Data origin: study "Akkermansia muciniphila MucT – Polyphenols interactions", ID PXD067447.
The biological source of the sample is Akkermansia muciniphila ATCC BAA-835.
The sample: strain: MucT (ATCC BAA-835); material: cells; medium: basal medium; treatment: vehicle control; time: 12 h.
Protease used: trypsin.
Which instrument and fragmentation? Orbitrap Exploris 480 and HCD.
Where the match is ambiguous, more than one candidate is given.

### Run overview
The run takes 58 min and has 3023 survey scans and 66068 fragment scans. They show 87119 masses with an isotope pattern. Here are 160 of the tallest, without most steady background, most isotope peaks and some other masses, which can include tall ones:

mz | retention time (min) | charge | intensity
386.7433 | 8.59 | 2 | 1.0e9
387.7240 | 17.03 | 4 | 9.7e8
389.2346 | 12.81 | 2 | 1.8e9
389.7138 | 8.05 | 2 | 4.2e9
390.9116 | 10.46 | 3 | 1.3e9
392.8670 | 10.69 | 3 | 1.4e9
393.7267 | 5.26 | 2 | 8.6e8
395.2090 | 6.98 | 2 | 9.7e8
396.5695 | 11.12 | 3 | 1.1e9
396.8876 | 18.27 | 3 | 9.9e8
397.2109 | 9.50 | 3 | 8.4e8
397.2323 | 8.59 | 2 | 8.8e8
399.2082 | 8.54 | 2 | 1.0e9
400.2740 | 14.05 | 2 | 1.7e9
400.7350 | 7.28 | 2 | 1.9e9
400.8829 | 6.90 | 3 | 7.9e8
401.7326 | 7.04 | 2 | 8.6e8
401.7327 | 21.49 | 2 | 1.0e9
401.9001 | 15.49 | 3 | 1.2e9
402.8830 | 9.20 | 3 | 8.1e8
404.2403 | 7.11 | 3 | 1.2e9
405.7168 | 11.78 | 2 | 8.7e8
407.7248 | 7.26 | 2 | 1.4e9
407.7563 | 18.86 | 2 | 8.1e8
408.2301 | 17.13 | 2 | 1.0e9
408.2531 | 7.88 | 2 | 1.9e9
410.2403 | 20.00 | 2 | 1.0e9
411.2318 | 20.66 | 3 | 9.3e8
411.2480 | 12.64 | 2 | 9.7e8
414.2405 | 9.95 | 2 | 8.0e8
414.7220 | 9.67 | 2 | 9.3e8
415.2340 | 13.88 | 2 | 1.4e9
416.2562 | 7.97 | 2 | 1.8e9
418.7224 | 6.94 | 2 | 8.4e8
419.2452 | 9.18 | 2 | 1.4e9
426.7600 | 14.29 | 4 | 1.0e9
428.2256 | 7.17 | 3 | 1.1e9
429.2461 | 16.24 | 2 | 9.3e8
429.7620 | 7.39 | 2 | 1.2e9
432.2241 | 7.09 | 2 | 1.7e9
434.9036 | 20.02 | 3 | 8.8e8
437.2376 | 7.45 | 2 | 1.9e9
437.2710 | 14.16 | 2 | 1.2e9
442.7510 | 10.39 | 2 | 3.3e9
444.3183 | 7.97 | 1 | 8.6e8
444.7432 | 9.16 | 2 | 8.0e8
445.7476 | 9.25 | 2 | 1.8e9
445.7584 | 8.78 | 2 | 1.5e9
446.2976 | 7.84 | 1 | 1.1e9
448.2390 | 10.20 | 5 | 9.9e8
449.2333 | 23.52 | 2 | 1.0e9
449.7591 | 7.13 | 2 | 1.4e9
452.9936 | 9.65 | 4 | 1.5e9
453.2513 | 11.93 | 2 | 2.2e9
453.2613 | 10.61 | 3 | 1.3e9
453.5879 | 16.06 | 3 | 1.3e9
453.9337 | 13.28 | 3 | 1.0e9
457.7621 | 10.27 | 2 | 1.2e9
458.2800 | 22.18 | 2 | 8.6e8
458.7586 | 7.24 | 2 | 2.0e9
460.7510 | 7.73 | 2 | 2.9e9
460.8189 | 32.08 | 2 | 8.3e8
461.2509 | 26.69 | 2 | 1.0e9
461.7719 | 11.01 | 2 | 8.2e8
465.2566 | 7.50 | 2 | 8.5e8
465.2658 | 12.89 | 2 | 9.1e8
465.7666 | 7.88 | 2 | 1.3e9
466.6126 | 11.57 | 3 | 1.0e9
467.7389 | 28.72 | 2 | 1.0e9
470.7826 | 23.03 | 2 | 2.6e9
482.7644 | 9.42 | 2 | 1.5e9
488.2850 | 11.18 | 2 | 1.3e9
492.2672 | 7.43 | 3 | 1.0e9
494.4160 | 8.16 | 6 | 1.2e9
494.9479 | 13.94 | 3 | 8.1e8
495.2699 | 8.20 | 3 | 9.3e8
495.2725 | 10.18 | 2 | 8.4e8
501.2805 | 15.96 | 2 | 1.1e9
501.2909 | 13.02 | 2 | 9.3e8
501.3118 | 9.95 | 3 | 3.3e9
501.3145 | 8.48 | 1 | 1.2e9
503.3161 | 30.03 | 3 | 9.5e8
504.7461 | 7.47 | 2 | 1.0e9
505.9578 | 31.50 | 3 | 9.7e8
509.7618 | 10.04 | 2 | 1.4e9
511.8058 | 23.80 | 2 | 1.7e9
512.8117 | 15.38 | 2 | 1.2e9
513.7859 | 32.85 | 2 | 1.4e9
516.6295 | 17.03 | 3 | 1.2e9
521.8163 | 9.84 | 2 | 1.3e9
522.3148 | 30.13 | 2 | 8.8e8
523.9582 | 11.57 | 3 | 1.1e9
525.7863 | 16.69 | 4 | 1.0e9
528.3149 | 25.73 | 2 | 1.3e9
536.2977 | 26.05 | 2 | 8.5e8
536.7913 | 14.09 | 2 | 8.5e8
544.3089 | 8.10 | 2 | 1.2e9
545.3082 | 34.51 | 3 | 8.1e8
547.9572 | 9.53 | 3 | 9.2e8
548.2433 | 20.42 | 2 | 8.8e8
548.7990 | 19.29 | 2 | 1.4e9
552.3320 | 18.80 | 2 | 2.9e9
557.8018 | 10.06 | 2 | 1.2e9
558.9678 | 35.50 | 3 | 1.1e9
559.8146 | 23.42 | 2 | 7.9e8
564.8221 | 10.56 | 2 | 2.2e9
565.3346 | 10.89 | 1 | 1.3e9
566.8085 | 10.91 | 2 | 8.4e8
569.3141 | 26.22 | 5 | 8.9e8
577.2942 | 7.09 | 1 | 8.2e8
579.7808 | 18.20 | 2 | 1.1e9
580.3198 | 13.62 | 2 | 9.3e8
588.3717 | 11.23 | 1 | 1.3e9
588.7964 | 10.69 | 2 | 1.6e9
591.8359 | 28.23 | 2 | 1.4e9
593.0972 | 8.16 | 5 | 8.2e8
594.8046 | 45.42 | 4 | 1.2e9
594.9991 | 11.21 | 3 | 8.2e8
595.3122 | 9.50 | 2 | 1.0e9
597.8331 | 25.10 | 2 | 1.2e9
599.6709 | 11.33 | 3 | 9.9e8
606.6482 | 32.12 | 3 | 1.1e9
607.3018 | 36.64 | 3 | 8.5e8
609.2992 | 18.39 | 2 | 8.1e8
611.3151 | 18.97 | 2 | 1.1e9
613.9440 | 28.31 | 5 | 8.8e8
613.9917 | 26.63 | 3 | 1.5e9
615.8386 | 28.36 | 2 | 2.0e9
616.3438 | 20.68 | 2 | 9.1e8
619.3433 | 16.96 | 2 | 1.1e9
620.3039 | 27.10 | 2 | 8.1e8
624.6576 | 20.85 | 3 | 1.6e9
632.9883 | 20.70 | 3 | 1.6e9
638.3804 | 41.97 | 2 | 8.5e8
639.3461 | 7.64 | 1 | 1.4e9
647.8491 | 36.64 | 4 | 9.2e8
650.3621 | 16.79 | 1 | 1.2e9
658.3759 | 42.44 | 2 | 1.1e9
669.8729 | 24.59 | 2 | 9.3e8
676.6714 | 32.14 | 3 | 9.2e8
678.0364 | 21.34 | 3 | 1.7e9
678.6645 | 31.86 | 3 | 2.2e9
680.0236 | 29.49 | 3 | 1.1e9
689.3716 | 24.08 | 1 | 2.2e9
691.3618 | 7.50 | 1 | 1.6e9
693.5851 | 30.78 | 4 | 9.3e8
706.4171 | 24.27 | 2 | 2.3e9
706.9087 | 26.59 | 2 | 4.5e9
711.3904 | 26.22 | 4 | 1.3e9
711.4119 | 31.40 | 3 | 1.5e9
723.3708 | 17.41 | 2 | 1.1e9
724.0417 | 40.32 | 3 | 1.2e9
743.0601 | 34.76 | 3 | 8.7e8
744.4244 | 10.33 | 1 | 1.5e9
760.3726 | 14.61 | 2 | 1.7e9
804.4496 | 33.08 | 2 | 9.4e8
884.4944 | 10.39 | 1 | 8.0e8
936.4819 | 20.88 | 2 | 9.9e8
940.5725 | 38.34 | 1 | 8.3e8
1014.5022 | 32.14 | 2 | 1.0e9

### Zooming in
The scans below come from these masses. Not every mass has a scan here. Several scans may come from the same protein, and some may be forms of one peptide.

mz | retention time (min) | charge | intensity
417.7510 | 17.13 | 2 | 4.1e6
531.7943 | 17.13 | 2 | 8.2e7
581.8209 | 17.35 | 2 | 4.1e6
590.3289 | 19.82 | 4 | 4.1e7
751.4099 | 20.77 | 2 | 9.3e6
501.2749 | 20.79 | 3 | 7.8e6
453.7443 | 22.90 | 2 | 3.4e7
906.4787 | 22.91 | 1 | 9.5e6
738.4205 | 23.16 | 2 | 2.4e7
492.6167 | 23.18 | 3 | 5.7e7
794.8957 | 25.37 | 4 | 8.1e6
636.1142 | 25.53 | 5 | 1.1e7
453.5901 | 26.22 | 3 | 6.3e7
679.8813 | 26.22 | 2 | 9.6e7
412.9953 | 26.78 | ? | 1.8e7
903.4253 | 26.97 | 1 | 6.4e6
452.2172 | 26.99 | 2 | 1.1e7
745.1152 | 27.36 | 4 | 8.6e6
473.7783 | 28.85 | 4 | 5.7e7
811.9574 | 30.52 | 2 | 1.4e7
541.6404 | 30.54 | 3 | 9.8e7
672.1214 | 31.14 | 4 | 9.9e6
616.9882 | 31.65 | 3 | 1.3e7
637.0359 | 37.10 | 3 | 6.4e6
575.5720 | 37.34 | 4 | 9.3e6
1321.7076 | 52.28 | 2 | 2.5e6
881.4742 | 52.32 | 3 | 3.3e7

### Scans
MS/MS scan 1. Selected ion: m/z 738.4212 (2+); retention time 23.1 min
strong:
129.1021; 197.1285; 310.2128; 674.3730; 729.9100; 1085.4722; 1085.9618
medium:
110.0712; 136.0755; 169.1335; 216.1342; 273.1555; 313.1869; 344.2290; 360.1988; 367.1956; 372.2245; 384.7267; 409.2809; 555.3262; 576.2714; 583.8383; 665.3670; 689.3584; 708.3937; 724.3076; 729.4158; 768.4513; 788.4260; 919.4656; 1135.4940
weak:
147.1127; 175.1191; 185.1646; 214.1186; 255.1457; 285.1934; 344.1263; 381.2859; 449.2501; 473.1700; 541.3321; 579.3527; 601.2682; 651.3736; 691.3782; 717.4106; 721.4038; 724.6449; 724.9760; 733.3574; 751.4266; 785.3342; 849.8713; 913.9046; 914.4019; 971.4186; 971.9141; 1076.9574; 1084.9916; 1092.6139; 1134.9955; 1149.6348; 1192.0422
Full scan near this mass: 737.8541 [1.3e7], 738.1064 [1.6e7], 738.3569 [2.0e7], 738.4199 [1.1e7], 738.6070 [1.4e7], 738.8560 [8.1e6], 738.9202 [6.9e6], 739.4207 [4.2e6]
Interpreted peaks: 147.1127 -> y1 +K | 367.1956 -> y3 +GY | 579.3527 -> y5 +LV | 708.3937 -> y6 +E | 1092.6139 -> y9 +RLD | 768.4513 -> b6 | 384.7267 -> b6(2+) | 449.2501 -> b7(2+) +E | 555.3262 -> b9(2+) +LV | 583.8383 -> b10(2+) +G | 665.3670 -> b11(2+) +Y | 129.1021 -> y1-H2O | 691.3782 -> y6-NH3 | 919.4656 -> y8-NH3 | 751.4266 -> b6-NH3 | 1149.6348 -> b10-NH3 | 729.4158 -> precursor-H2O(2+) | 729.9100 -> precursor-NH3(2+) | 136.0755 -> imm(Y)
Leading candidate: LRNRLDELVGYK
Probability correct: 99%
From: GTPase Obg (obg, B2UQ30)

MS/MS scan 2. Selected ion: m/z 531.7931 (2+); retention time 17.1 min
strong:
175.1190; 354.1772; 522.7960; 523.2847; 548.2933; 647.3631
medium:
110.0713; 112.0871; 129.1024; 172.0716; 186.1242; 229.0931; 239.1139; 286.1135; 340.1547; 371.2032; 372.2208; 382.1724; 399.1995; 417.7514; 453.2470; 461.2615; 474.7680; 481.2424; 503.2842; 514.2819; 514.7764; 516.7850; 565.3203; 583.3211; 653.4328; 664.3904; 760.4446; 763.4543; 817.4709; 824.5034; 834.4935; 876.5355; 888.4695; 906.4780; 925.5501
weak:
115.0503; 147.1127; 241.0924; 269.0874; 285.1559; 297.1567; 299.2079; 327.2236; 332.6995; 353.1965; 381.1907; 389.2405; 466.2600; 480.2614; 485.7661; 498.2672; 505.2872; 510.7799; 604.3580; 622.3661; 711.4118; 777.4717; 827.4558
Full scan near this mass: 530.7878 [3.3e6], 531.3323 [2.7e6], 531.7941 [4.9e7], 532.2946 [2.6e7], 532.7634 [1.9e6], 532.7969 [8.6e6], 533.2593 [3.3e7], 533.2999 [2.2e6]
Interpreted peaks: 175.1190 -> y1 +R | 565.3203 -> y4 +SFR | 664.3904 -> y5 +V | 332.6995 -> y5(2+) | 777.4717 -> y6 +L | 389.2405 -> y6(2+) | 834.4935 -> y7 +G | 417.7514 -> y7(2+) | 474.7680 -> y8(2+) +N | 503.2842 -> y9(2+) +G | 115.0503 -> b2 +GG | 229.0931 -> b3 +N | 286.1135 -> b4 +G | 399.1995 -> b5 +L | 498.2672 -> b6 +V | 888.4695 -> b9 +SFR | 461.2615 -> y3-NH3 | 548.2933 -> y4-NH3 | 647.3631 -> y5-NH3 | 760.4446 -> y6-NH3 | 817.4709 -> y7-NH3 | 466.2600 -> y8-NH3(2+) | 269.0874 -> b4-NH3 | 381.1907 -> b5-H2O | 382.1724 -> b5-NH3 | 480.2614 -> b6-H2O | 481.2424 -> b6-NH3 | 371.2032 -> a5 | 523.2847 -> precursor-NH3(2+) | 172.0716 -> int GN | 285.1559 -> int NGL | 112.0871 -> imm(R-NH3)
Leading candidate: GGNGLVSFRR
Probability correct: 99%
From: GTPase Obg (obg, B2UQ30)

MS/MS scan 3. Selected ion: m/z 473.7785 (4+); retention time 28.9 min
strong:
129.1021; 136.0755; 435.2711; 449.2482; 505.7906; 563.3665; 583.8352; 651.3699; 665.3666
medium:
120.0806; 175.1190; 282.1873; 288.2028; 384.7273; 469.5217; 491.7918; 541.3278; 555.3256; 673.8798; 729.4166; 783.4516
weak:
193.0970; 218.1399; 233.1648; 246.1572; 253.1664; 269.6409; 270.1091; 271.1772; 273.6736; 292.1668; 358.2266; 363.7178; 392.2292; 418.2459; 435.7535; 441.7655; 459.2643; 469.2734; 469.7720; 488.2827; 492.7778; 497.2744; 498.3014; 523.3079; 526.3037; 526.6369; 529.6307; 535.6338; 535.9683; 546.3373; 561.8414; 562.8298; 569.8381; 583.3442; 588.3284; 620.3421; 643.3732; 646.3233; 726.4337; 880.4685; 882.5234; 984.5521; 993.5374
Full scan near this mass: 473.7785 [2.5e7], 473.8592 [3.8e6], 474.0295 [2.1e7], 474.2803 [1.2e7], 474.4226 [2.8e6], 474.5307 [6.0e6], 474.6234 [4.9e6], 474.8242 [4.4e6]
Against scan 1, this peptide measures about 416.26 Da heavier. The peaks in common include scan 1's b6(2+), b7(2+), b9(2+), b10(2+) and b11(2+). Shifted by that mass: that scan's y1 to 563.3665 (y4 here), y3 to 783.4516 (y6 here).
Interpreted peaks: 175.1190 -> y1 +R | 288.2028 -> y2 +I | 435.2711 -> y3 +F | 218.1399 -> y3(2+) | 563.3665 -> y4 +K | 282.1873 -> y4(2+) | 726.4337 -> y5 +Y | 363.7178 -> y5(2+) | 783.4516 -> y6 +G | 392.2292 -> y6(2+) | 882.5234 -> y7 +V | 441.7655 -> y7(2+) | 498.3014 -> y8(2+) +L | 562.8298 -> y9(2+) +E | 620.3421 -> y10(2+) +D | 384.7273 -> b6(2+) | 449.2482 -> b7(2+) +E | 505.7906 -> b8(2+) +L | 555.3256 -> b9(2+) +V | 583.8352 -> b10(2+) +G | 665.3666 -> b11(2+) +Y | 729.4166 -> b12(2+) +K | 535.6338 -> b13(3+) +F | 271.1772 -> y2-NH3 | 418.2459 -> y3-NH3 | 546.3373 -> y4-NH3 | 273.6736 -> y4-NH3(2+) | 253.1664 -> b2-NH3 | 523.3079 -> b4-NH3 | 880.4685 -> b7-NH3 | 497.2744 -> b8-NH3(2+) | 469.2734 -> precursor-H2O(4+) | 469.5217 -> precursor-NH3(4+) | 292.1668 -> int YK | 120.0806 -> imm(F) | 136.0755 -> imm(Y) | 469.7720 -> precursor-NH3(4+) isotope | 535.9683 -> b13(3+) isotope
Leading candidate: LRNRLDELVGYKFIR
Probability correct: 99%
From: GTPase Obg (obg, B2UQ30)

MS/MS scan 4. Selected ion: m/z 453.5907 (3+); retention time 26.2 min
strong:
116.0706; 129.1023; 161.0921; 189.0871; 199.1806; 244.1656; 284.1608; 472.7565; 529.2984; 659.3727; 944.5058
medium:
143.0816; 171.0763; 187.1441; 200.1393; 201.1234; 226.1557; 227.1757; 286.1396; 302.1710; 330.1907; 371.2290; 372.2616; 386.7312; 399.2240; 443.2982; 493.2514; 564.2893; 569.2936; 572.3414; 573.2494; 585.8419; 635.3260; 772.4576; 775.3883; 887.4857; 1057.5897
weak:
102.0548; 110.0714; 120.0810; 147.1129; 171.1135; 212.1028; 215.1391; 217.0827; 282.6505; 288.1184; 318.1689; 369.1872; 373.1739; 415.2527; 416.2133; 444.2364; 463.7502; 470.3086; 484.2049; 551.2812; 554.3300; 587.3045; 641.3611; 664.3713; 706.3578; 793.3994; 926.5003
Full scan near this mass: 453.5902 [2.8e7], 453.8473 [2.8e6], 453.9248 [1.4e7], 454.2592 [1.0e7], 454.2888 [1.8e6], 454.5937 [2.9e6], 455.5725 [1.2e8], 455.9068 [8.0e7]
Interpreted peaks: 147.1129 -> y1 +K | 244.1656 -> y2 +P | 372.2616 -> y3 +K | 443.2982 -> y4 +A | 572.3414 -> y5 +E | 659.3727 -> y6 +S | 330.1907 -> y6(2+) | 772.4576 -> y7 +I | 386.7312 -> y7(2+) | 887.4857 -> y8 +D | 944.5058 -> y9 +G | 472.7565 -> y9(2+) | 1057.5897 -> y10 +L | 529.2984 -> y10(2+) | 585.8419 -> y11(2+) +L | 189.0871 -> b2 +ST | 302.1710 -> b3 +L | 415.2527 -> b4 +L | 587.3045 -> b6 +GD | 129.1023 -> y1-H2O | 226.1557 -> y2-H2O | 554.3300 -> y5-H2O | 641.3611 -> y6-H2O | 926.5003 -> y9-H2O | 463.7502 -> y9-H2O(2+) | 171.0763 -> b2-H2O | 284.1608 -> b3-H2O | 569.2936 -> b6-H2O | 161.0921 -> a2 | 171.1135 -> int LG | 187.1441 -> int TL-CO | 199.1806 -> int LL-CO | 200.1393 -> int AK | 201.1234 -> int IS | 215.1391 -> int TL | 217.0827 -> int SE | 227.1757 -> int LL | 286.1396 -> int LGD | 288.1184 -> int SEA | 373.1739 -> int GDIS | 399.2240 -> int LLGD | 416.2133 -> int SEAK | 102.0548 -> imm(E)
Leading candidate: STLLGDISEAKPK
Probability correct: 99%
From: GTPase Obg (obg, B2UQ30)

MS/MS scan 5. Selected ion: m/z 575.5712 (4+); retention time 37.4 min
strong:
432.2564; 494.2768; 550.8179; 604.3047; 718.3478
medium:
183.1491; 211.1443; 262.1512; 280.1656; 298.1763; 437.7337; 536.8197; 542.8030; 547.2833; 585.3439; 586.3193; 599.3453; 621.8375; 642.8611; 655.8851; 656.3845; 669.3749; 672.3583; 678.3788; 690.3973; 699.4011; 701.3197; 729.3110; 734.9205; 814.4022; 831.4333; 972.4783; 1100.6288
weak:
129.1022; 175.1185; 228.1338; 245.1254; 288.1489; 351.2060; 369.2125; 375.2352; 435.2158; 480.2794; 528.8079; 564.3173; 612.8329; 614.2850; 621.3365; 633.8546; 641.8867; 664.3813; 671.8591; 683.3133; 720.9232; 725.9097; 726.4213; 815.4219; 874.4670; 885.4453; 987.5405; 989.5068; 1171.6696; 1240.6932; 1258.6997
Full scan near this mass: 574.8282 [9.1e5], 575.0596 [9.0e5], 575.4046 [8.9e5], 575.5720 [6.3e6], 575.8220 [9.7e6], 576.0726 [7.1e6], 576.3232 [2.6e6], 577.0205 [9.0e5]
Interpreted peaks: 175.1185 -> y1 +R | 262.1512 -> y2 +S | 375.2352 -> y3 +I | 432.2564 -> y4 +G | 547.2833 -> y5 +D | 604.3047 -> y6 +G | 718.3478 -> y7 +N | 831.4333 -> y8 +L | 989.5068 -> y10 +SA | 288.1489 -> b2 +MR | 435.2158 -> b3 +F | 874.4670 -> b7 | 437.7337 -> b7(2+) | 987.5405 -> b8 +I | 494.2768 -> b8(2+) | 1100.6288 -> b9 +I | 550.8179 -> b9(2+) | 599.3453 -> b10(2+) +P | 655.8851 -> b11(2+) +I | 699.4011 -> b12(2+) +S | 734.9205 -> b13(2+) +A | 245.1254 -> y2-NH3 | 701.3197 -> y7-NH3 | 814.4022 -> y8-NH3 | 885.4453 -> y9-NH3 | 972.4783 -> y10-NH3 | 690.3973 -> b12-H2O(2+) | 725.9097 -> b13-H2O(2+) | 183.1491 -> int IP-CO | 211.1443 -> int IP | 228.1338 -> int LN | 280.1656 -> int PIS-H2O | 298.1763 -> int PIS | 369.2125 -> int PISA | 656.3845 -> b11(2+) isotope
Leading candidate: MRFPKVDIIPISALNGDGISR
Probability correct: 99%
From: GTPase Obg (obg, B2UQ30)

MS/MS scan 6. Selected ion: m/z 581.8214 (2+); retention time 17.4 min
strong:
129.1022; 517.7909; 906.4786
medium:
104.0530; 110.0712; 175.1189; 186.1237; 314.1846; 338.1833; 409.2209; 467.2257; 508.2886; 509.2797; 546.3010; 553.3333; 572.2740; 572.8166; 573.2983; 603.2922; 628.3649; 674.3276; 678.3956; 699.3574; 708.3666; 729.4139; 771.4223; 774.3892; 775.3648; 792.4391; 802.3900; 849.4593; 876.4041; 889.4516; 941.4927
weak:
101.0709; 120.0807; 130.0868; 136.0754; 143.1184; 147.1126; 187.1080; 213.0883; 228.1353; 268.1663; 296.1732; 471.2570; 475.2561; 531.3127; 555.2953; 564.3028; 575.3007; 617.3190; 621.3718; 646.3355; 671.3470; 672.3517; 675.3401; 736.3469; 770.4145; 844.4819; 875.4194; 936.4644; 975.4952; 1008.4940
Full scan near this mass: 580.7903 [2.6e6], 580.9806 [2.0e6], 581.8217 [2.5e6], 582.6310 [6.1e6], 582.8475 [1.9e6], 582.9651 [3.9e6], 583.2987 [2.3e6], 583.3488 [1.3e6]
Interpreted peaks: 175.1189 -> y1 +R | 409.2209 -> y3 +SF | 508.2886 -> y4 +V | 621.3718 -> y5 +L | 678.3956 -> y6 +G | 792.4391 -> y7 +N | 849.4593 -> y8 +G | 906.4786 -> y9 +G | 517.7909 -> y10(2+) +K | 546.3010 -> y11(2+) +G | 314.1846 -> b4 | 889.4516 -> y9-NH3 | 509.2797 -> y10-NH3(2+) | 296.1732 -> b4-H2O | 101.0709 -> a2 | 572.8166 -> precursor-H2O(2+) | 186.1237 -> int GK | 187.1080 -> int VS | 120.0807 -> imm(F)
Leading candidate: AGKGGNGLVSFR
Probability correct: 99%
From: GTPase Obg (obg, B2UQ30)
Likely co-fragmented peptide: MRDSIAQPDTPPSSIK [z=3] - 147.1126 -> y1 | 531.3127 -> y5 | 603.2922 -> b5 | 628.3649 -> y6 | 674.3276 -> b6 | 729.4139 -> y7 | 802.3900 -> b7 | 941.4927 -> y9

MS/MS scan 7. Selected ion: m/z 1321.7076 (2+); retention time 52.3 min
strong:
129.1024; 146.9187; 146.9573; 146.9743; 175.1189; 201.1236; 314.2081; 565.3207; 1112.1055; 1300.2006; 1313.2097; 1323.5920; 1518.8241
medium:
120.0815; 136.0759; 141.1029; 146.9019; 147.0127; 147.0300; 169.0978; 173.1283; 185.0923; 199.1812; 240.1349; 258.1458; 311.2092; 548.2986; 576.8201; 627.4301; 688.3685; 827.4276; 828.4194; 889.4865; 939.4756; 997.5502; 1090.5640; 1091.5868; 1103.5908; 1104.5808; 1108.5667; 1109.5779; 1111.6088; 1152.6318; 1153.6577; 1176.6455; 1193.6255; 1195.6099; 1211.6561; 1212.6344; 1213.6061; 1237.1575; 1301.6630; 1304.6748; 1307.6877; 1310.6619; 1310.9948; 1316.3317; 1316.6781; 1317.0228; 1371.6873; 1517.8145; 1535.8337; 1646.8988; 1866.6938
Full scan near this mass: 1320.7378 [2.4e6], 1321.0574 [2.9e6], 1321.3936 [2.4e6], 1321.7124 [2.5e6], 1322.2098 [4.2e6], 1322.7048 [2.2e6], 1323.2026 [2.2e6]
Interpreted peaks: 175.1189 -> y1 +R | 565.3207 -> y4 +SFR | 827.4276 -> y6 +FD | 1111.6088 -> y19(2+) | 258.1458 -> b3 +VAS | 1108.5667 -> b10 | 548.2986 -> y4-NH3 | 1193.6255 -> y10-H2O | 1307.6877 -> y11-NH3 | 1517.8145 -> y13-NH3 | 240.1349 -> b3-H2O | 1090.5640 -> b10-H2O | 1301.6630 -> b12-NH3 | 1313.2097 -> precursor-NH3(2+) | 688.3685 -> int PFTTLQ | 120.0815 -> imm(F) | 136.0759 -> imm(Y) | 1109.5779 -> b10 isotope
Leading candidate: VASYPFTTLQPIIGVVEFDSFRR
Probability correct: 90%
From: GTPase Obg (obg, B2UQ30)

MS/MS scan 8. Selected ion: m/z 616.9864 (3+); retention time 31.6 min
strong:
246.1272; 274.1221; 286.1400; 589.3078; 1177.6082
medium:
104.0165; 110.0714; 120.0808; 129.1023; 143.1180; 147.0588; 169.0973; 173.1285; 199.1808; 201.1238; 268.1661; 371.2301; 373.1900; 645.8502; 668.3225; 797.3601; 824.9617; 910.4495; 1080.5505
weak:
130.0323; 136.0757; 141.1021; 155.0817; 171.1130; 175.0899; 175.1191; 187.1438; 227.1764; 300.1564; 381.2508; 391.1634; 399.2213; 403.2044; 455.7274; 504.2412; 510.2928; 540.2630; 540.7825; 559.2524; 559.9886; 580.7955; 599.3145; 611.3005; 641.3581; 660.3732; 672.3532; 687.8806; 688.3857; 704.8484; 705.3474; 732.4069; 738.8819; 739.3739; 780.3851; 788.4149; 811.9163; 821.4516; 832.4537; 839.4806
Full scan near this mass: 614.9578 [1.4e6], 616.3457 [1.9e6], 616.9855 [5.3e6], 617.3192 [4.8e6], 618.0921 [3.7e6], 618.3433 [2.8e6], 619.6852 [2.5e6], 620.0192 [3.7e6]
Interpreted peaks: 175.1191 -> y1 +R | 403.2044 -> y3 +NN | 540.2630 -> y4 +H | 611.3005 -> y5 +A | 668.3225 -> y6 +G | 797.3601 -> y7 +E | 910.4495 -> y8 +I | 455.7274 -> y8(2+) | 1080.5505 -> y10 +GI | 540.7825 -> y10(2+) | 1177.6082 -> y11 +P | 589.3078 -> y11(2+) | 645.8502 -> y12(2+) +I | 738.8819 -> y14(2+) +AD | 788.4149 -> y15(2+) +V | 274.1221 -> b2 +C(pam)V | 373.1900 -> b3 +V | 559.2524 -> b5 +AD | 580.7955 -> y11-NH3(2+) | 147.0588 -> a1 | 246.1272 -> a2 | 143.1180 -> int VA-CO | 155.0817 -> int PG | 171.1130 -> int VA | 199.1808 -> int II-CO | 227.1764 -> int II | 268.1661 -> int IPG | 286.1400 -> int VAD | 300.1564 -> int ADI | 381.2508 -> int IPGI | 399.2213 -> int VADI | 510.2928 -> int PGIIE | 110.0714 -> imm(H)
Leading candidate: C(pam)VVADIPGIIEGAHNNR
Probability correct: 70%
From: GTPase Obg (obg, B2UQ30), if the peptide is right

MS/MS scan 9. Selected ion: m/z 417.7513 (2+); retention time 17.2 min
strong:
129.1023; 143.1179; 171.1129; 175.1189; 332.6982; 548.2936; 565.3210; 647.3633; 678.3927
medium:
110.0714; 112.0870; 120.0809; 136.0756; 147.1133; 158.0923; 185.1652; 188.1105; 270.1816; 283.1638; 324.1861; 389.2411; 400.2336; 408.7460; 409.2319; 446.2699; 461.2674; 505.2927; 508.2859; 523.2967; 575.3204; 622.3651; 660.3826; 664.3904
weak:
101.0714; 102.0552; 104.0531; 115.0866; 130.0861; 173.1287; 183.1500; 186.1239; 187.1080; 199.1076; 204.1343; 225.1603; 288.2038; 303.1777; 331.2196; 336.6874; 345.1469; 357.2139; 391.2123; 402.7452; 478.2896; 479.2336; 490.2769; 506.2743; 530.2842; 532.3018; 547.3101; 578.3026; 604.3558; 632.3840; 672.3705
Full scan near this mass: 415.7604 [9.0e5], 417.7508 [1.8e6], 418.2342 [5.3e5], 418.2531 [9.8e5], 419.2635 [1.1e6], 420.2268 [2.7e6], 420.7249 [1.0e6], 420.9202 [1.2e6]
Compared with scan 2, this peptide measures about 228.08 Da lighter. The two peak together, so the shorter may have broken off the longer in the ion source. Recurring here: scan 2's y1, y4, y5, y5(2+) and y6(2+). Shifted by that mass: scan 2's b5 to 171.1129 (b2 here), b6 to 270.1816 (b3 here), b9 to 660.3826 (b6 here).
Interpreted peaks: 175.1189 -> y1 +R | 331.2196 -> y2 +R | 478.2896 -> y3 +F | 565.3210 -> y4 +S | 283.1638 -> y4(2+) | 664.3904 -> y5 +V | 332.6982 -> y5(2+) | 389.2411 -> y6(2+) +L | 171.1129 -> b2 +GL | 270.1816 -> b3 +V | 357.2139 -> b4 +S | 660.3826 -> b6 +FR | 158.0923 -> y1-NH3 | 461.2674 -> y3-NH3 | 547.3101 -> y4-H2O | 548.2936 -> y4-NH3 | 647.3633 -> y5-NH3 | 324.1861 -> y5-NH3(2+) | 143.1179 -> a2 | 632.3840 -> a6 | 408.7460 -> precursor-H2O(2+) | 187.1080 -> int VS | 391.2123 -> int SFR | 490.2769 -> int VSFR | 112.0870 -> imm(R-NH3) | 120.0809 -> imm(F)
Leading candidate: GLVSFRR
Probability correct: 99%
From: GTPase Obg (obg, B2UQ30)

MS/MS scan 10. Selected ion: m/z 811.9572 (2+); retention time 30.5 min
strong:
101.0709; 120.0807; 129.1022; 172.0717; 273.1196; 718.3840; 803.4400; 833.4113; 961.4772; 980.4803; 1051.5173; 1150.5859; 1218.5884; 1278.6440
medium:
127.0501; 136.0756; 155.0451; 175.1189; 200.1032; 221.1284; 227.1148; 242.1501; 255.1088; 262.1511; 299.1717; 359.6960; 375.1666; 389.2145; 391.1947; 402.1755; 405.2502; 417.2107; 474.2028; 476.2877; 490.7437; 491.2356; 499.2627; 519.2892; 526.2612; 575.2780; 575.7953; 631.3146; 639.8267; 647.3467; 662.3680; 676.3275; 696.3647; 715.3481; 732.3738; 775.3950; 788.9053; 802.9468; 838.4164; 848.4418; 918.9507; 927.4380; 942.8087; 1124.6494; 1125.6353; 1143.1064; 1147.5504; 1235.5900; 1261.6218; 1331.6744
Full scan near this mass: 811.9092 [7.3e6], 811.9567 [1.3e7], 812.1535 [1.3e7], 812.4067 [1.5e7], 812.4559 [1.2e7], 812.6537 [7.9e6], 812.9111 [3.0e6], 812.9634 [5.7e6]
Interpreted peaks: 175.1189 -> y1 +R | 1124.6494 -> y9 | 499.2627 -> b4 | 802.9468 -> precursor-H2O(2+) | 803.4400 -> precursor-NH3(2+) | 120.0807 -> imm(F) | 136.0756 -> imm(Y)
Leading candidate: NRLDELVGYKFIR
Probability correct: 60%
From: GTPase Obg (obg, B2UQ30), if the peptide is right
Likely co-fragmented peptide: GNTFAQIKTEDKDGYNAIQVAFDAQKESR [z=4] - 172.0717 -> b2 | 262.1511 -> y2 | 273.1196 -> b3 | 391.1947 -> y3 | 519.2892 -> y4 | 647.3467 -> y5 | 718.3840 -> y6 | 833.4113 -> y7 | 980.4803 -> y8 | 1051.5173 -> y9 | 1150.5859 -> y10 | 1278.6440 -> y11

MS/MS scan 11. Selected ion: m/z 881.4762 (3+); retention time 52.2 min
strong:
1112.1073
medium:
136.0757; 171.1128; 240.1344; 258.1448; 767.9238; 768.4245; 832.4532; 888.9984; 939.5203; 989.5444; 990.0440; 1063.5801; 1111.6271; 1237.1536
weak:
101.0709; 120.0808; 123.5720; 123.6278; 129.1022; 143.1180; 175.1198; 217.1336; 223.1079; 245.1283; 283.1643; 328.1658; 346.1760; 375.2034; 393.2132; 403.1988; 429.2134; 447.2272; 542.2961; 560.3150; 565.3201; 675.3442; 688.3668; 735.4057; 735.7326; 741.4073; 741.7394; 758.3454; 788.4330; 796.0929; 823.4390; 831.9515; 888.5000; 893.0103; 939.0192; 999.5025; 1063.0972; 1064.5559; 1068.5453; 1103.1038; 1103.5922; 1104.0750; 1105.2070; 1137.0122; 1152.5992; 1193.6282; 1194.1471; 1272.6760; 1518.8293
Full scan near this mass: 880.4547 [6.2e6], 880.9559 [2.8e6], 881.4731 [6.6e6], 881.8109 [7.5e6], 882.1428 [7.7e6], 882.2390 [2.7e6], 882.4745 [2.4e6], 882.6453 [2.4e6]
The same neutral mass as scan 7, at another charge and at about the same time. Shared peaks include scan 7's b3, y1 and y4.
Interpreted peaks: 175.1198 -> y1 +R | 565.3201 -> y4 +SFR | 283.1643 -> y4(2+) | 767.9238 -> y13(2+) | 831.9515 -> y14(2+) +Q | 888.5000 -> y15(2+) +L | 939.0192 -> y16(2+) +T | 989.5444 -> y17(2+) +T | 171.1128 -> b2 +VA | 258.1448 -> b3 +S | 823.4390 -> y14-NH3(2+) | 240.1344 -> b3-H2O | 403.1988 -> b4-H2O | 143.1180 -> a2 | 328.1658 -> int PFT-H2O | 346.1760 -> int PFT | 447.2272 -> int PFTT | 688.3668 -> int PFTTLQ | 101.0709 -> imm(Q) | 120.0808 -> imm(F) | 136.0757 -> imm(Y) | 768.4245 -> y13(2+) isotope | 832.4532 -> y14(2+) isotope | 888.9984 -> y15(2+) isotope
Leading candidate: VASYPFTTLQPIIGVVEFDSFRR
Probability correct: 90%
From: GTPase Obg (obg, B2UQ30)

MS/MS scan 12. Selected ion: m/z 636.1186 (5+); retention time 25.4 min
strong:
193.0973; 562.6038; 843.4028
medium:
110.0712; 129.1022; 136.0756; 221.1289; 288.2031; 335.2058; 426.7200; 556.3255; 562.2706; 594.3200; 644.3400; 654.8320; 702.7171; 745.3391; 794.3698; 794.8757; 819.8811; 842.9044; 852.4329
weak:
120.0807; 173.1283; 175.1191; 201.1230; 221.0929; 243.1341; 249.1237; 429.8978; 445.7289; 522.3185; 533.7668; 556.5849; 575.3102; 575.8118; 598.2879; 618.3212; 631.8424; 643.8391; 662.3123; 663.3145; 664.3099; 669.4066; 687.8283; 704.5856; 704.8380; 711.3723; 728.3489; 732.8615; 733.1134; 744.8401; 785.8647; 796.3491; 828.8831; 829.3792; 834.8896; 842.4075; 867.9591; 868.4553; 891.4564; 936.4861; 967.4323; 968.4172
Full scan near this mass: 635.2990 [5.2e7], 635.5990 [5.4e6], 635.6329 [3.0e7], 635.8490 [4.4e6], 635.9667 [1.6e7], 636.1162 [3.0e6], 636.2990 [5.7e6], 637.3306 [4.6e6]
Interpreted peaks: 175.1191 -> y1 +R | 288.2031 -> y2 +L | 618.3212 -> y5 +TND | 852.4329 -> y7 +PH | 426.7200 -> y7(2+) | 533.7668 -> y9(2+) +VD | 598.2879 -> y10(2+) +E | 654.8320 -> y11(2+) +L | 711.3723 -> y12(2+) +I | 728.3489 -> b16(2+) | 828.8831 -> b19(2+) +GGS | 819.8811 -> b19-H2O(2+) | 110.0712 -> imm(H) | 120.0807 -> imm(F) | 829.3792 -> b19(2+) isotope
Leading candidate: AKFVPKGGPDGGDGGDGGSVILEVDPHTNDLR
Probability correct: 90%
From: GTPase Obg (obg, B2UQ30)

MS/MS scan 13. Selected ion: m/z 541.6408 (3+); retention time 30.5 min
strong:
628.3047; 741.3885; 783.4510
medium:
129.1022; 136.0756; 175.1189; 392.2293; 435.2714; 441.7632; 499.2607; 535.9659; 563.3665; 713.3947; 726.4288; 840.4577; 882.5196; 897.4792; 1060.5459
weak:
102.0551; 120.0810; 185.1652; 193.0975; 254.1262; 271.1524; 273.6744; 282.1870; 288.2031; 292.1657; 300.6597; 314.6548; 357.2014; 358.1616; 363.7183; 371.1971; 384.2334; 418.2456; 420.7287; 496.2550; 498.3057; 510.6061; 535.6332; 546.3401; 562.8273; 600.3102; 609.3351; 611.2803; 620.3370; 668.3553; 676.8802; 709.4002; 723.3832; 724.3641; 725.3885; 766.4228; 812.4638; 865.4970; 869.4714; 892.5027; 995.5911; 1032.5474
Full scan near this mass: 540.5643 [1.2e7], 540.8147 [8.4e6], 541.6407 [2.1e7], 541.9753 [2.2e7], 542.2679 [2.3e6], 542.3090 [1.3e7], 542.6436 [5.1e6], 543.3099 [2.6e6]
Relative to scan 3, the neutral mass is about 269.18 Da lighter. The peaks in common include that scan's y5(2+), y6, y6(2+), y7, y7(2+), y8(2+), y9(2+) and y10(2+). Shifted by that mass, divided by the ion's charge: that scan's b7(2+) to 314.6548 (b5(2+) here), b8(2+) to 371.1971 (b6(2+) here), b9(2+) to 420.7287 (b7(2+) here).
Interpreted peaks: 175.1189 -> y1 +R | 288.2031 -> y2 +I | 435.2714 -> y3 +F | 563.3665 -> y4 +K | 282.1870 -> y4(2+) | 726.4288 -> y5 +Y | 363.7183 -> y5(2+) | 783.4510 -> y6 +G | 392.2293 -> y6(2+) | 882.5196 -> y7 +V | 441.7632 -> y7(2+) | 498.3057 -> y8(2+) +L | 562.8273 -> y9(2+) +E | 620.3370 -> y10(2+) +D | 676.8802 -> y11(2+) +L | 271.1524 -> b2 +NR | 384.2334 -> b3 +L | 499.2607 -> b4 +D | 628.3047 -> b5 +E | 314.6548 -> b5(2+) | 741.3885 -> b6 +L | 371.1971 -> b6(2+) | 840.4577 -> b7 +V | 420.7287 -> b7(2+) | 897.4792 -> b8 +G | 1060.5459 -> b9 +Y | 668.3553 -> b11(2+) +KF | 418.2456 -> y3-NH3 | 546.3401 -> y4-NH3 | 273.6744 -> y4-NH3(2+) | 709.4002 -> y5-NH3 | 766.4228 -> y6-NH3 | 865.4970 -> y7-NH3 | 254.1262 -> b2-NH3 | 611.2803 -> b5-NH3 | 723.3832 -> b6-H2O | 724.3641 -> b6-NH3 | 600.3102 -> a5 | 713.3947 -> a6 | 812.4638 -> a7 | 1032.5474 -> a9 | 535.6332 -> precursor-H2O(3+) | 535.9659 -> precursor-NH3(3+) | 292.1657 -> int YK | 358.1616 -> int LDE | 496.2550 -> int GYKF | 102.0551 -> imm(E) | 120.0810 -> imm(F) | 136.0756 -> imm(Y)
Leading candidate: NRLDELVGYKFIR
Probability correct: 99%
From: GTPase Obg (obg, B2UQ30)

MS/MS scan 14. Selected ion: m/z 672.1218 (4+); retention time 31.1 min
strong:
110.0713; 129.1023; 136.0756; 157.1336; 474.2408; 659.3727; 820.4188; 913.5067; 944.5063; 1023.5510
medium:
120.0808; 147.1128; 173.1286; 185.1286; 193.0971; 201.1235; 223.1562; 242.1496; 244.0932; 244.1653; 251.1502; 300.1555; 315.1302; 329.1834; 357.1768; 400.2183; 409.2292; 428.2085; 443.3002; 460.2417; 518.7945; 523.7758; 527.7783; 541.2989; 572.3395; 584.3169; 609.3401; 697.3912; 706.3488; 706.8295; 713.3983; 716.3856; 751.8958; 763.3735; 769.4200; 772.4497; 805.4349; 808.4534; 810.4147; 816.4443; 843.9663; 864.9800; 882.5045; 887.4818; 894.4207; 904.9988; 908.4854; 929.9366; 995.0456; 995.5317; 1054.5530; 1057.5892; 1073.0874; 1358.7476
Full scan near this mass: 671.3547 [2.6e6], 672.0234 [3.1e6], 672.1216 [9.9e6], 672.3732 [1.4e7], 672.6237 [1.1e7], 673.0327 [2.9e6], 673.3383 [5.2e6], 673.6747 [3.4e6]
Against scan 4, the neutral mass is about 1326.71 Da heavier. Recurring here: that scan's y2, y4, y5, y6, y7, y8, y9 and y10.
Interpreted peaks: 147.1128 -> y1 +K | 244.1653 -> y2 +P | 443.3002 -> y4 +AK | 572.3395 -> y5 +E | 659.3727 -> y6 +S | 772.4497 -> y7 +I | 887.4818 -> y8 +D | 944.5063 -> y9 +G | 1057.5892 -> y10 +L | 1358.7476 -> y13 +STL | 864.9800 -> y17(2+) | 913.5067 -> y18(2+) +P | 609.3401 -> y18(3+) | 995.0456 -> y19(2+) +Y | 1023.5510 -> y20(2+) +G | 1073.0874 -> y21(2+) +V | 185.1286 -> b2 +IA | 300.1555 -> b3 +D | 428.2085 -> b5 +AG | 541.2989 -> b6 +L | 697.3912 -> b8 +VG | 129.1023 -> y1-H2O | 904.9988 -> y18-NH3(2+) | 157.1336 -> a2 | 400.2183 -> a5 | 173.1286 -> int IS-CO | 201.1235 -> int IS | 242.1496 -> int AGL | 244.0932 -> int DAG | 315.1302 -> int ADAG | 329.1834 -> int EAK | 357.1768 -> int DAGL | 136.0756 -> imm(Y)
Leading candidate: IADAGLVGYPNAGKSTLLGDISEAKPK
Probability correct: 99%
From: GTPase Obg (obg, B2UQ30)

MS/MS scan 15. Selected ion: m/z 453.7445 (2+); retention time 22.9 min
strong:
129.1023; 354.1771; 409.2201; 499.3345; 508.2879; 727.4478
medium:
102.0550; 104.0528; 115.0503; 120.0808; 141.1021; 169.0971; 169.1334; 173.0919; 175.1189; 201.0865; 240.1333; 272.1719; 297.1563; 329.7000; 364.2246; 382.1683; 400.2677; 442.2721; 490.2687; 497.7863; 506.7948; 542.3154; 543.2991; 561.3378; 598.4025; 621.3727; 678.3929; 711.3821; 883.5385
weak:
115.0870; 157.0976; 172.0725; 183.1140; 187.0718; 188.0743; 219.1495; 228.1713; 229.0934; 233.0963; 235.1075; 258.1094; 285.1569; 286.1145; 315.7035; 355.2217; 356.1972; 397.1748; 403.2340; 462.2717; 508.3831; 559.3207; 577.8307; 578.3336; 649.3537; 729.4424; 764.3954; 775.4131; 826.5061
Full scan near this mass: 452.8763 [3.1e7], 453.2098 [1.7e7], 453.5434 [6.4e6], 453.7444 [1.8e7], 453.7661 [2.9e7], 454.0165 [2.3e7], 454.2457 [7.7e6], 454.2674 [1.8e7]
Compared with scan 2, this peptide measures about 156.10 Da lighter. Recurring here: scan 2's b2, b3, b4 and y1. Shifted by that mass: scan 2's y4 to 409.2201 (y3 here), y5 to 508.2879 (y4 here), y6 to 621.3727 (y5 here), y7 to 678.3929 (y6 here).
Interpreted peaks: 175.1189 -> y1 +R | 409.2201 -> y3 +SF | 508.2879 -> y4 +V | 621.3727 -> y5 +L | 678.3929 -> y6 +G | 115.0503 -> b2 +GG | 229.0934 -> b3 +N | 286.1145 -> b4 +G | 775.4131 -> y7-NH3 | 382.1683 -> b5-NH3 | 285.1569 -> int NGL | 120.0808 -> imm(F)
Leading candidate: GGNGLVSFR
Probability correct: 99%
From: GTPase Obg (obg, B2UQ30)
Likely co-fragmented peptide: VKFVSPAAEGVEVVKPR [z=4] - 228.1713 -> b2 | 272.1719 -> y2 | 400.2677 -> y3 | 499.3345 -> y4 | 561.3378 -> b5 | 598.4025 -> y5 | 727.4478 -> y6 | 883.5385 -> y8

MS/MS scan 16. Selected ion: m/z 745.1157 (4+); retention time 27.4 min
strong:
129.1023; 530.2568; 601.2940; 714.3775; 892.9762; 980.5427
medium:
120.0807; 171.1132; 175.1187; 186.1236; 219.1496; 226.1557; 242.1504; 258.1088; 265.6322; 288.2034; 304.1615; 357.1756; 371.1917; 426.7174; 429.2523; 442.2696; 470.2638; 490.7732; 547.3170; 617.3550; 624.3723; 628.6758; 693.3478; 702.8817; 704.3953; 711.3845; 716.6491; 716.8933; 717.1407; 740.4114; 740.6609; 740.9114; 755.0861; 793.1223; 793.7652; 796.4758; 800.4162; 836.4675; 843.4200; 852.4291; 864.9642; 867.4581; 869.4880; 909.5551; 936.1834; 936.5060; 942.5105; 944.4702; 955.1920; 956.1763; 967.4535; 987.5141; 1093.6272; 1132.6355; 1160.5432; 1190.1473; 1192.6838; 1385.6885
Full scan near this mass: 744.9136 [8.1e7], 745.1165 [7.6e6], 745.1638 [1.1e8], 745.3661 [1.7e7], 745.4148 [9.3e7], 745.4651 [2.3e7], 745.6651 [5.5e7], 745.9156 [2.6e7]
Compared with scan 12, this peptide measures about 199.12 Da lighter. The peaks in common include scan 12's y1, y2, y7, y7(2+) and y12(2+).
Interpreted peaks: 175.1187 -> y1 +R | 288.2034 -> y2 +L | 852.4291 -> y7 | 426.7174 -> y7(2+) | 967.4535 -> y8 +D | 711.3845 -> y12(2+) | 601.2940 -> y5-NH3 | 219.1496 -> a2 | 120.0807 -> imm(F)
Leading candidate: FVPKGGPDGGDGGDGGSVILEVDPHTNDLR
Probability correct: 60%
From: GTPase Obg (obg, B2UQ30), if the peptide is right
Likely co-fragmented peptide: IGAEVKPGDILVGKITPKSETELAPEER [z=4] - 171.1132 -> b2 | 242.1504 -> b3 | 304.1615 -> y2 | 371.1917 -> b4 | 530.2568 -> y4 | 714.3775 -> y6 | 843.4200 -> y7 | 867.4581 -> b9 | 944.4702 -> y8 | 980.5427 -> b10 | 1093.6272 -> b11 | 1160.5432 -> y10 | 1192.6838 -> b12 | 1385.6885 -> y12

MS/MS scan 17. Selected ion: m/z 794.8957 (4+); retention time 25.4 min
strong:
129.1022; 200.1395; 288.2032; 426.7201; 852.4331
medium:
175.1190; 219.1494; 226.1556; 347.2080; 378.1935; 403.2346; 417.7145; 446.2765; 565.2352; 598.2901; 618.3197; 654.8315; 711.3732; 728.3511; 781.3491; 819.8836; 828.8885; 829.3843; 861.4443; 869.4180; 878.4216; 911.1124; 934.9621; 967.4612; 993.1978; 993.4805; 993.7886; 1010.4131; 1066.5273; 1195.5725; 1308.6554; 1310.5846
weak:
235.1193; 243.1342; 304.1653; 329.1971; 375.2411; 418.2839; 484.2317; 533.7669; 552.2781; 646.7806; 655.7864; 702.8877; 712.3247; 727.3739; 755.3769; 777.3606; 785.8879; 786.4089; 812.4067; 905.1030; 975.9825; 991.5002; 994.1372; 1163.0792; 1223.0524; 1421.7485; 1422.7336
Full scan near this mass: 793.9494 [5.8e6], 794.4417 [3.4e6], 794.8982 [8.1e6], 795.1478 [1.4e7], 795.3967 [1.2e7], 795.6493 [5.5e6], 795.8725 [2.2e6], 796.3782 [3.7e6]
Same neutral mass as scan 12, in a different charge state and at about the same time. The peaks in common include that scan's y2, y5, y7, y7(2+), y9(2+), y10(2+), y11(2+) and y12(2+).
Interpreted peaks: 175.1190 -> y1 +R | 288.2032 -> y2 +L | 403.2346 -> y3 +D | 618.3197 -> y5 +TN | 755.3769 -> y6 +H | 378.1935 -> y6(2+) | 852.4331 -> y7 +P | 426.7201 -> y7(2+) | 967.4612 -> y8 +D | 484.2317 -> y8(2+) | 1066.5273 -> y9 +V | 533.7669 -> y9(2+) | 1195.5725 -> y10 +E | 598.2901 -> y10(2+) | 1308.6554 -> y11 +L | 654.8315 -> y11(2+) | 1421.7485 -> y12 +I | 711.3732 -> y12(2+) | 861.4443 -> y16(2+) | 975.9825 -> y19(2+) +GGD | 200.1395 -> b2 +AK | 347.2080 -> b3 +F | 446.2765 -> b4 +V | 728.3511 -> b16(2+) | 828.8885 -> b19(2+) +GGS | 878.4216 -> b20(2+) +V | 934.9621 -> b21(2+) +I | 991.5002 -> b22(2+) +L | 1163.0792 -> b25(2+) +EVD | 417.7145 -> y7-H2O(2+) | 329.1971 -> b3-H2O | 819.8836 -> b19-H2O(2+) | 869.4180 -> b20-H2O(2+) | 418.2839 -> a4 | 226.1556 -> int PK | 235.1193 -> int PH | 243.1342 -> int LE | 375.2411 -> int KFV | 552.2781 -> int PKGGPD | 565.2352 -> int PHTND | 829.3843 -> b19(2+) isotope
Leading candidate: AKFVPKGGPDGGDGGDGGSVILEVDPHTNDLR
Probability correct: 99%
From: GTPase Obg (obg, B2UQ30)

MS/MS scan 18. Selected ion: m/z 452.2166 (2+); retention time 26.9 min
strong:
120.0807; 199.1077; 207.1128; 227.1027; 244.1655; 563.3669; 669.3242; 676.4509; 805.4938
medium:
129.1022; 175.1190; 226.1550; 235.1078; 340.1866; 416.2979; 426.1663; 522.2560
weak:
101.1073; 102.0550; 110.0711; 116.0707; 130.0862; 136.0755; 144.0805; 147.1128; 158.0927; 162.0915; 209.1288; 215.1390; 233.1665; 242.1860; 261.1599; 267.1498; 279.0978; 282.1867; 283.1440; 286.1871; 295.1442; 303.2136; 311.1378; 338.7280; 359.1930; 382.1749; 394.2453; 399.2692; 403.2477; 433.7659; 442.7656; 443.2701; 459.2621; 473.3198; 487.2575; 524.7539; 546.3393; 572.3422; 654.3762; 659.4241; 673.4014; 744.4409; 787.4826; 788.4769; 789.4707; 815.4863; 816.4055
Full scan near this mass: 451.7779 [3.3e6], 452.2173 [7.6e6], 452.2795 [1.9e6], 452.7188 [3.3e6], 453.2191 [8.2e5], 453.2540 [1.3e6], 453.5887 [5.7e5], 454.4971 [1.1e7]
Interpreted peaks: 147.1128 -> y1 +K | 244.1655 -> y2 +P | 359.1930 -> y3 +D | 522.2560 -> y4 +Y | 669.3242 -> y5 +F | 235.1078 -> b2 +SF | 382.1749 -> b3 +F | 129.1022 -> y1-H2O | 130.0862 -> y1-NH3 | 226.1550 -> y2-H2O | 207.1128 -> a2 | 426.1663 -> int FYD | 101.1073 -> imm(K) | 120.0807 -> imm(F) | 136.0755 -> imm(Y)
Leading candidate: SFFYDPK
Probability correct: 99%
From: GTPase Obg (obg, B2UQ30)

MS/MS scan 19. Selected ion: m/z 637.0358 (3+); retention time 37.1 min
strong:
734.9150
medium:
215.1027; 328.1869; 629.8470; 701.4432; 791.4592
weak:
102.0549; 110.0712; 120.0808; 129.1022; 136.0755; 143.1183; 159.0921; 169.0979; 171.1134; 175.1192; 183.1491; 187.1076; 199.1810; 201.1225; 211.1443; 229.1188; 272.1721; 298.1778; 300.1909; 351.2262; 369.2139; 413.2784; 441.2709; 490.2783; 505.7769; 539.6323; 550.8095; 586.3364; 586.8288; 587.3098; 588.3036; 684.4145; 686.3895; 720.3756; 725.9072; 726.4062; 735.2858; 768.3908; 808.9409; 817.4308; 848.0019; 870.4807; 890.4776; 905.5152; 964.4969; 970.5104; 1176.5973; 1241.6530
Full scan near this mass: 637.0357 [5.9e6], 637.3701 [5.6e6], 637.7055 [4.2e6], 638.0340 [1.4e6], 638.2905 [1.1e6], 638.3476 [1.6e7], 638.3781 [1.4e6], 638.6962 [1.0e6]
Interpreted peaks: 175.1192 -> y1 +R | 701.4432 -> y6 | 351.2262 -> y6(2+) | 550.8095 -> y10(2+) | 586.3364 -> y11(2+) +A | 629.8470 -> y12(2+) +S | 686.3895 -> y13(2+) +I | 734.9150 -> y14(2+) +P | 791.4592 -> y15(2+) +I | 848.0019 -> y16(2+) +I | 905.5152 -> y17(2+) +D | 215.1027 -> b2 +VD | 328.1869 -> b3 +I | 441.2709 -> b4 +I | 684.4145 -> y6-NH3 | 970.5104 -> y9-NH3 | 1241.6530 -> y12-NH3 | 725.9072 -> y14-H2O(2+) | 726.4062 -> y14-NH3(2+) | 187.1076 -> a2 | 300.1909 -> a3 | 413.2784 -> a4 | 143.1183 -> int GI-CO | 171.1134 -> int GI | 183.1491 -> int IP-CO | 201.1225 -> int IS | 211.1443 -> int IP | 229.1188 -> int DI | 298.1778 -> int PIS | 369.2139 -> int PISA
Leading candidate: VDIIPISALNGDGISRLR
Probability correct: 99%
From: GTPase Obg (obg, B2UQ30)

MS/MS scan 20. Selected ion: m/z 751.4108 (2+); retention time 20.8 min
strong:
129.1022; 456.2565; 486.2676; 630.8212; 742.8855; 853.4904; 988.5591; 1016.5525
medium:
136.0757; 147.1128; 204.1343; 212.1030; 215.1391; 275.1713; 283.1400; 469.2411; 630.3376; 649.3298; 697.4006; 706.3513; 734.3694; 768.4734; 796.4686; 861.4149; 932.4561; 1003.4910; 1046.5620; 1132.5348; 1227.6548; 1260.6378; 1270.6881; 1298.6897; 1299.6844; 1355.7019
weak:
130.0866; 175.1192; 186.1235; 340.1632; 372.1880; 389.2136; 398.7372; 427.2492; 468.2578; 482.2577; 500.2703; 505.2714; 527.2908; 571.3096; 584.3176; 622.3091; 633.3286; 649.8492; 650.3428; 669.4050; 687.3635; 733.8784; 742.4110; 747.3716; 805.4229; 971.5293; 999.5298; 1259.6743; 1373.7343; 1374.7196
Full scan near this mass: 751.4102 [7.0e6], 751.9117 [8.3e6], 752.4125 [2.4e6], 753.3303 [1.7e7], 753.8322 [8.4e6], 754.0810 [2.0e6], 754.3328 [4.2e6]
Interpreted peaks: 147.1128 -> y1 +K | 204.1343 -> y2 +G | 275.1713 -> y3 +A | 389.2136 -> y4 +N | 486.2676 -> y5 +P | 649.3298 -> y6 +Y | 706.3513 -> y7 +G | 805.4229 -> y8 +V | 1046.5620 -> y11 +AGL | 456.2565 -> b4 | 527.2908 -> b5 +A | 584.3176 -> b6 +G | 697.4006 -> b7 +L | 796.4686 -> b8 +V | 398.7372 -> b8(2+) | 853.4904 -> b9 +G | 427.2492 -> b9(2+) | 1016.5525 -> b10 +Y | 1227.6548 -> b12 +PN | 1298.6897 -> b13 +A | 649.8492 -> b13(2+) | 1355.7019 -> b14 +G | 129.1022 -> y1-H2O | 130.0866 -> y1-NH3 | 186.1235 -> y2-H2O | 372.1880 -> y4-NH3 | 469.2411 -> y5-NH3 | 999.5298 -> b10-NH3 | 500.2703 -> b10-NH3(2+) | 669.4050 -> a7 | 768.4734 -> a8 | 988.5591 -> a10 | 1270.6881 -> a13 | 742.4110 -> precursor-H2O(2+) | 212.1030 -> int PN | 283.1400 -> int PNA | 340.1632 -> int PNAG | 136.0757 -> imm(Y) | 1299.6844 -> b13 isotope
Leading candidate: RIADAGLVGYPNAGK
Probability correct: 99%
From: GTPase Obg (obg, B2UQ30)

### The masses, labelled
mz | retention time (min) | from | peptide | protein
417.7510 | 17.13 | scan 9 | GLVSFRR | obg
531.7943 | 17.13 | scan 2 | GGNGLVSFRR | obg
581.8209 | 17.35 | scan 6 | AGKGGNGLVSFR | obg
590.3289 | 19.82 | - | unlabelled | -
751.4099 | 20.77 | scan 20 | RIADAGLVGYPNAGK | obg
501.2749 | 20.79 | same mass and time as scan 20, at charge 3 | RIADAGLVGYPNAGK | obg
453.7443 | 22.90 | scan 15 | GGNGLVSFR | obg
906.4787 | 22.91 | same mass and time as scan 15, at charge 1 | GGNGLVSFR | obg
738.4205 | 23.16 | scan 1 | LRNRLDELVGYK | obg
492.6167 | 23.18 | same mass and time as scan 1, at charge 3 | LRNRLDELVGYK | obg
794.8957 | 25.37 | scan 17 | AKFVPKGGPDGGDGGDGGSVILEVDPHTNDLR | obg
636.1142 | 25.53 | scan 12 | AKFVPKGGPDGGDGGDGGSVILEVDPHTNDLR | obg
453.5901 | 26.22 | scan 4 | STLLGDISEAKPK | obg
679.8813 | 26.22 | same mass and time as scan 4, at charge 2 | STLLGDISEAKPK | obg
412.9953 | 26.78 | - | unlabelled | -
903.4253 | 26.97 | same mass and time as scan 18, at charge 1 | SFFYDPK | obg
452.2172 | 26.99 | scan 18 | SFFYDPK | obg
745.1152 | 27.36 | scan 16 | FVPKGGPDGGDGGDGGSVILEVDPHTNDLR (uncertain) | obg, if the peptide is right
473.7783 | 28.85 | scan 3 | LRNRLDELVGYKFIR | obg
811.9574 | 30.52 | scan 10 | NRLDELVGYKFIR (uncertain) | obg, if the peptide is right
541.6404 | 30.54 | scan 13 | NRLDELVGYKFIR | obg
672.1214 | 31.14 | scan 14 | IADAGLVGYPNAGKSTLLGDISEAKPK | obg
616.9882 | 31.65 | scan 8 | C(pam)VVADIPGIIEGAHNNR (uncertain) | obg, if the peptide is right
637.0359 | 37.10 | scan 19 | VDIIPISALNGDGISRLR | obg
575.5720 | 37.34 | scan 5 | MRFPKVDIIPISALNGDGISR | obg
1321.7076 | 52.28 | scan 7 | VASYPFTTLQPIIGVVEFDSFRR | obg
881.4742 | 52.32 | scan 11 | VASYPFTTLQPIIGVVEFDSFRR | obg

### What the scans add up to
- Scans 1, 2, 3, 4, 5, 6, 7, 9, 11, 12, 13, 14, 15, 17, 18, 19 and 20: 15 peptides of GTPase Obg (obg, B2UQ30). These scans cover residues 12-63, 174-224 and 315-350 of its 350 residues. Scans 8, 10 and 16 may belong here too.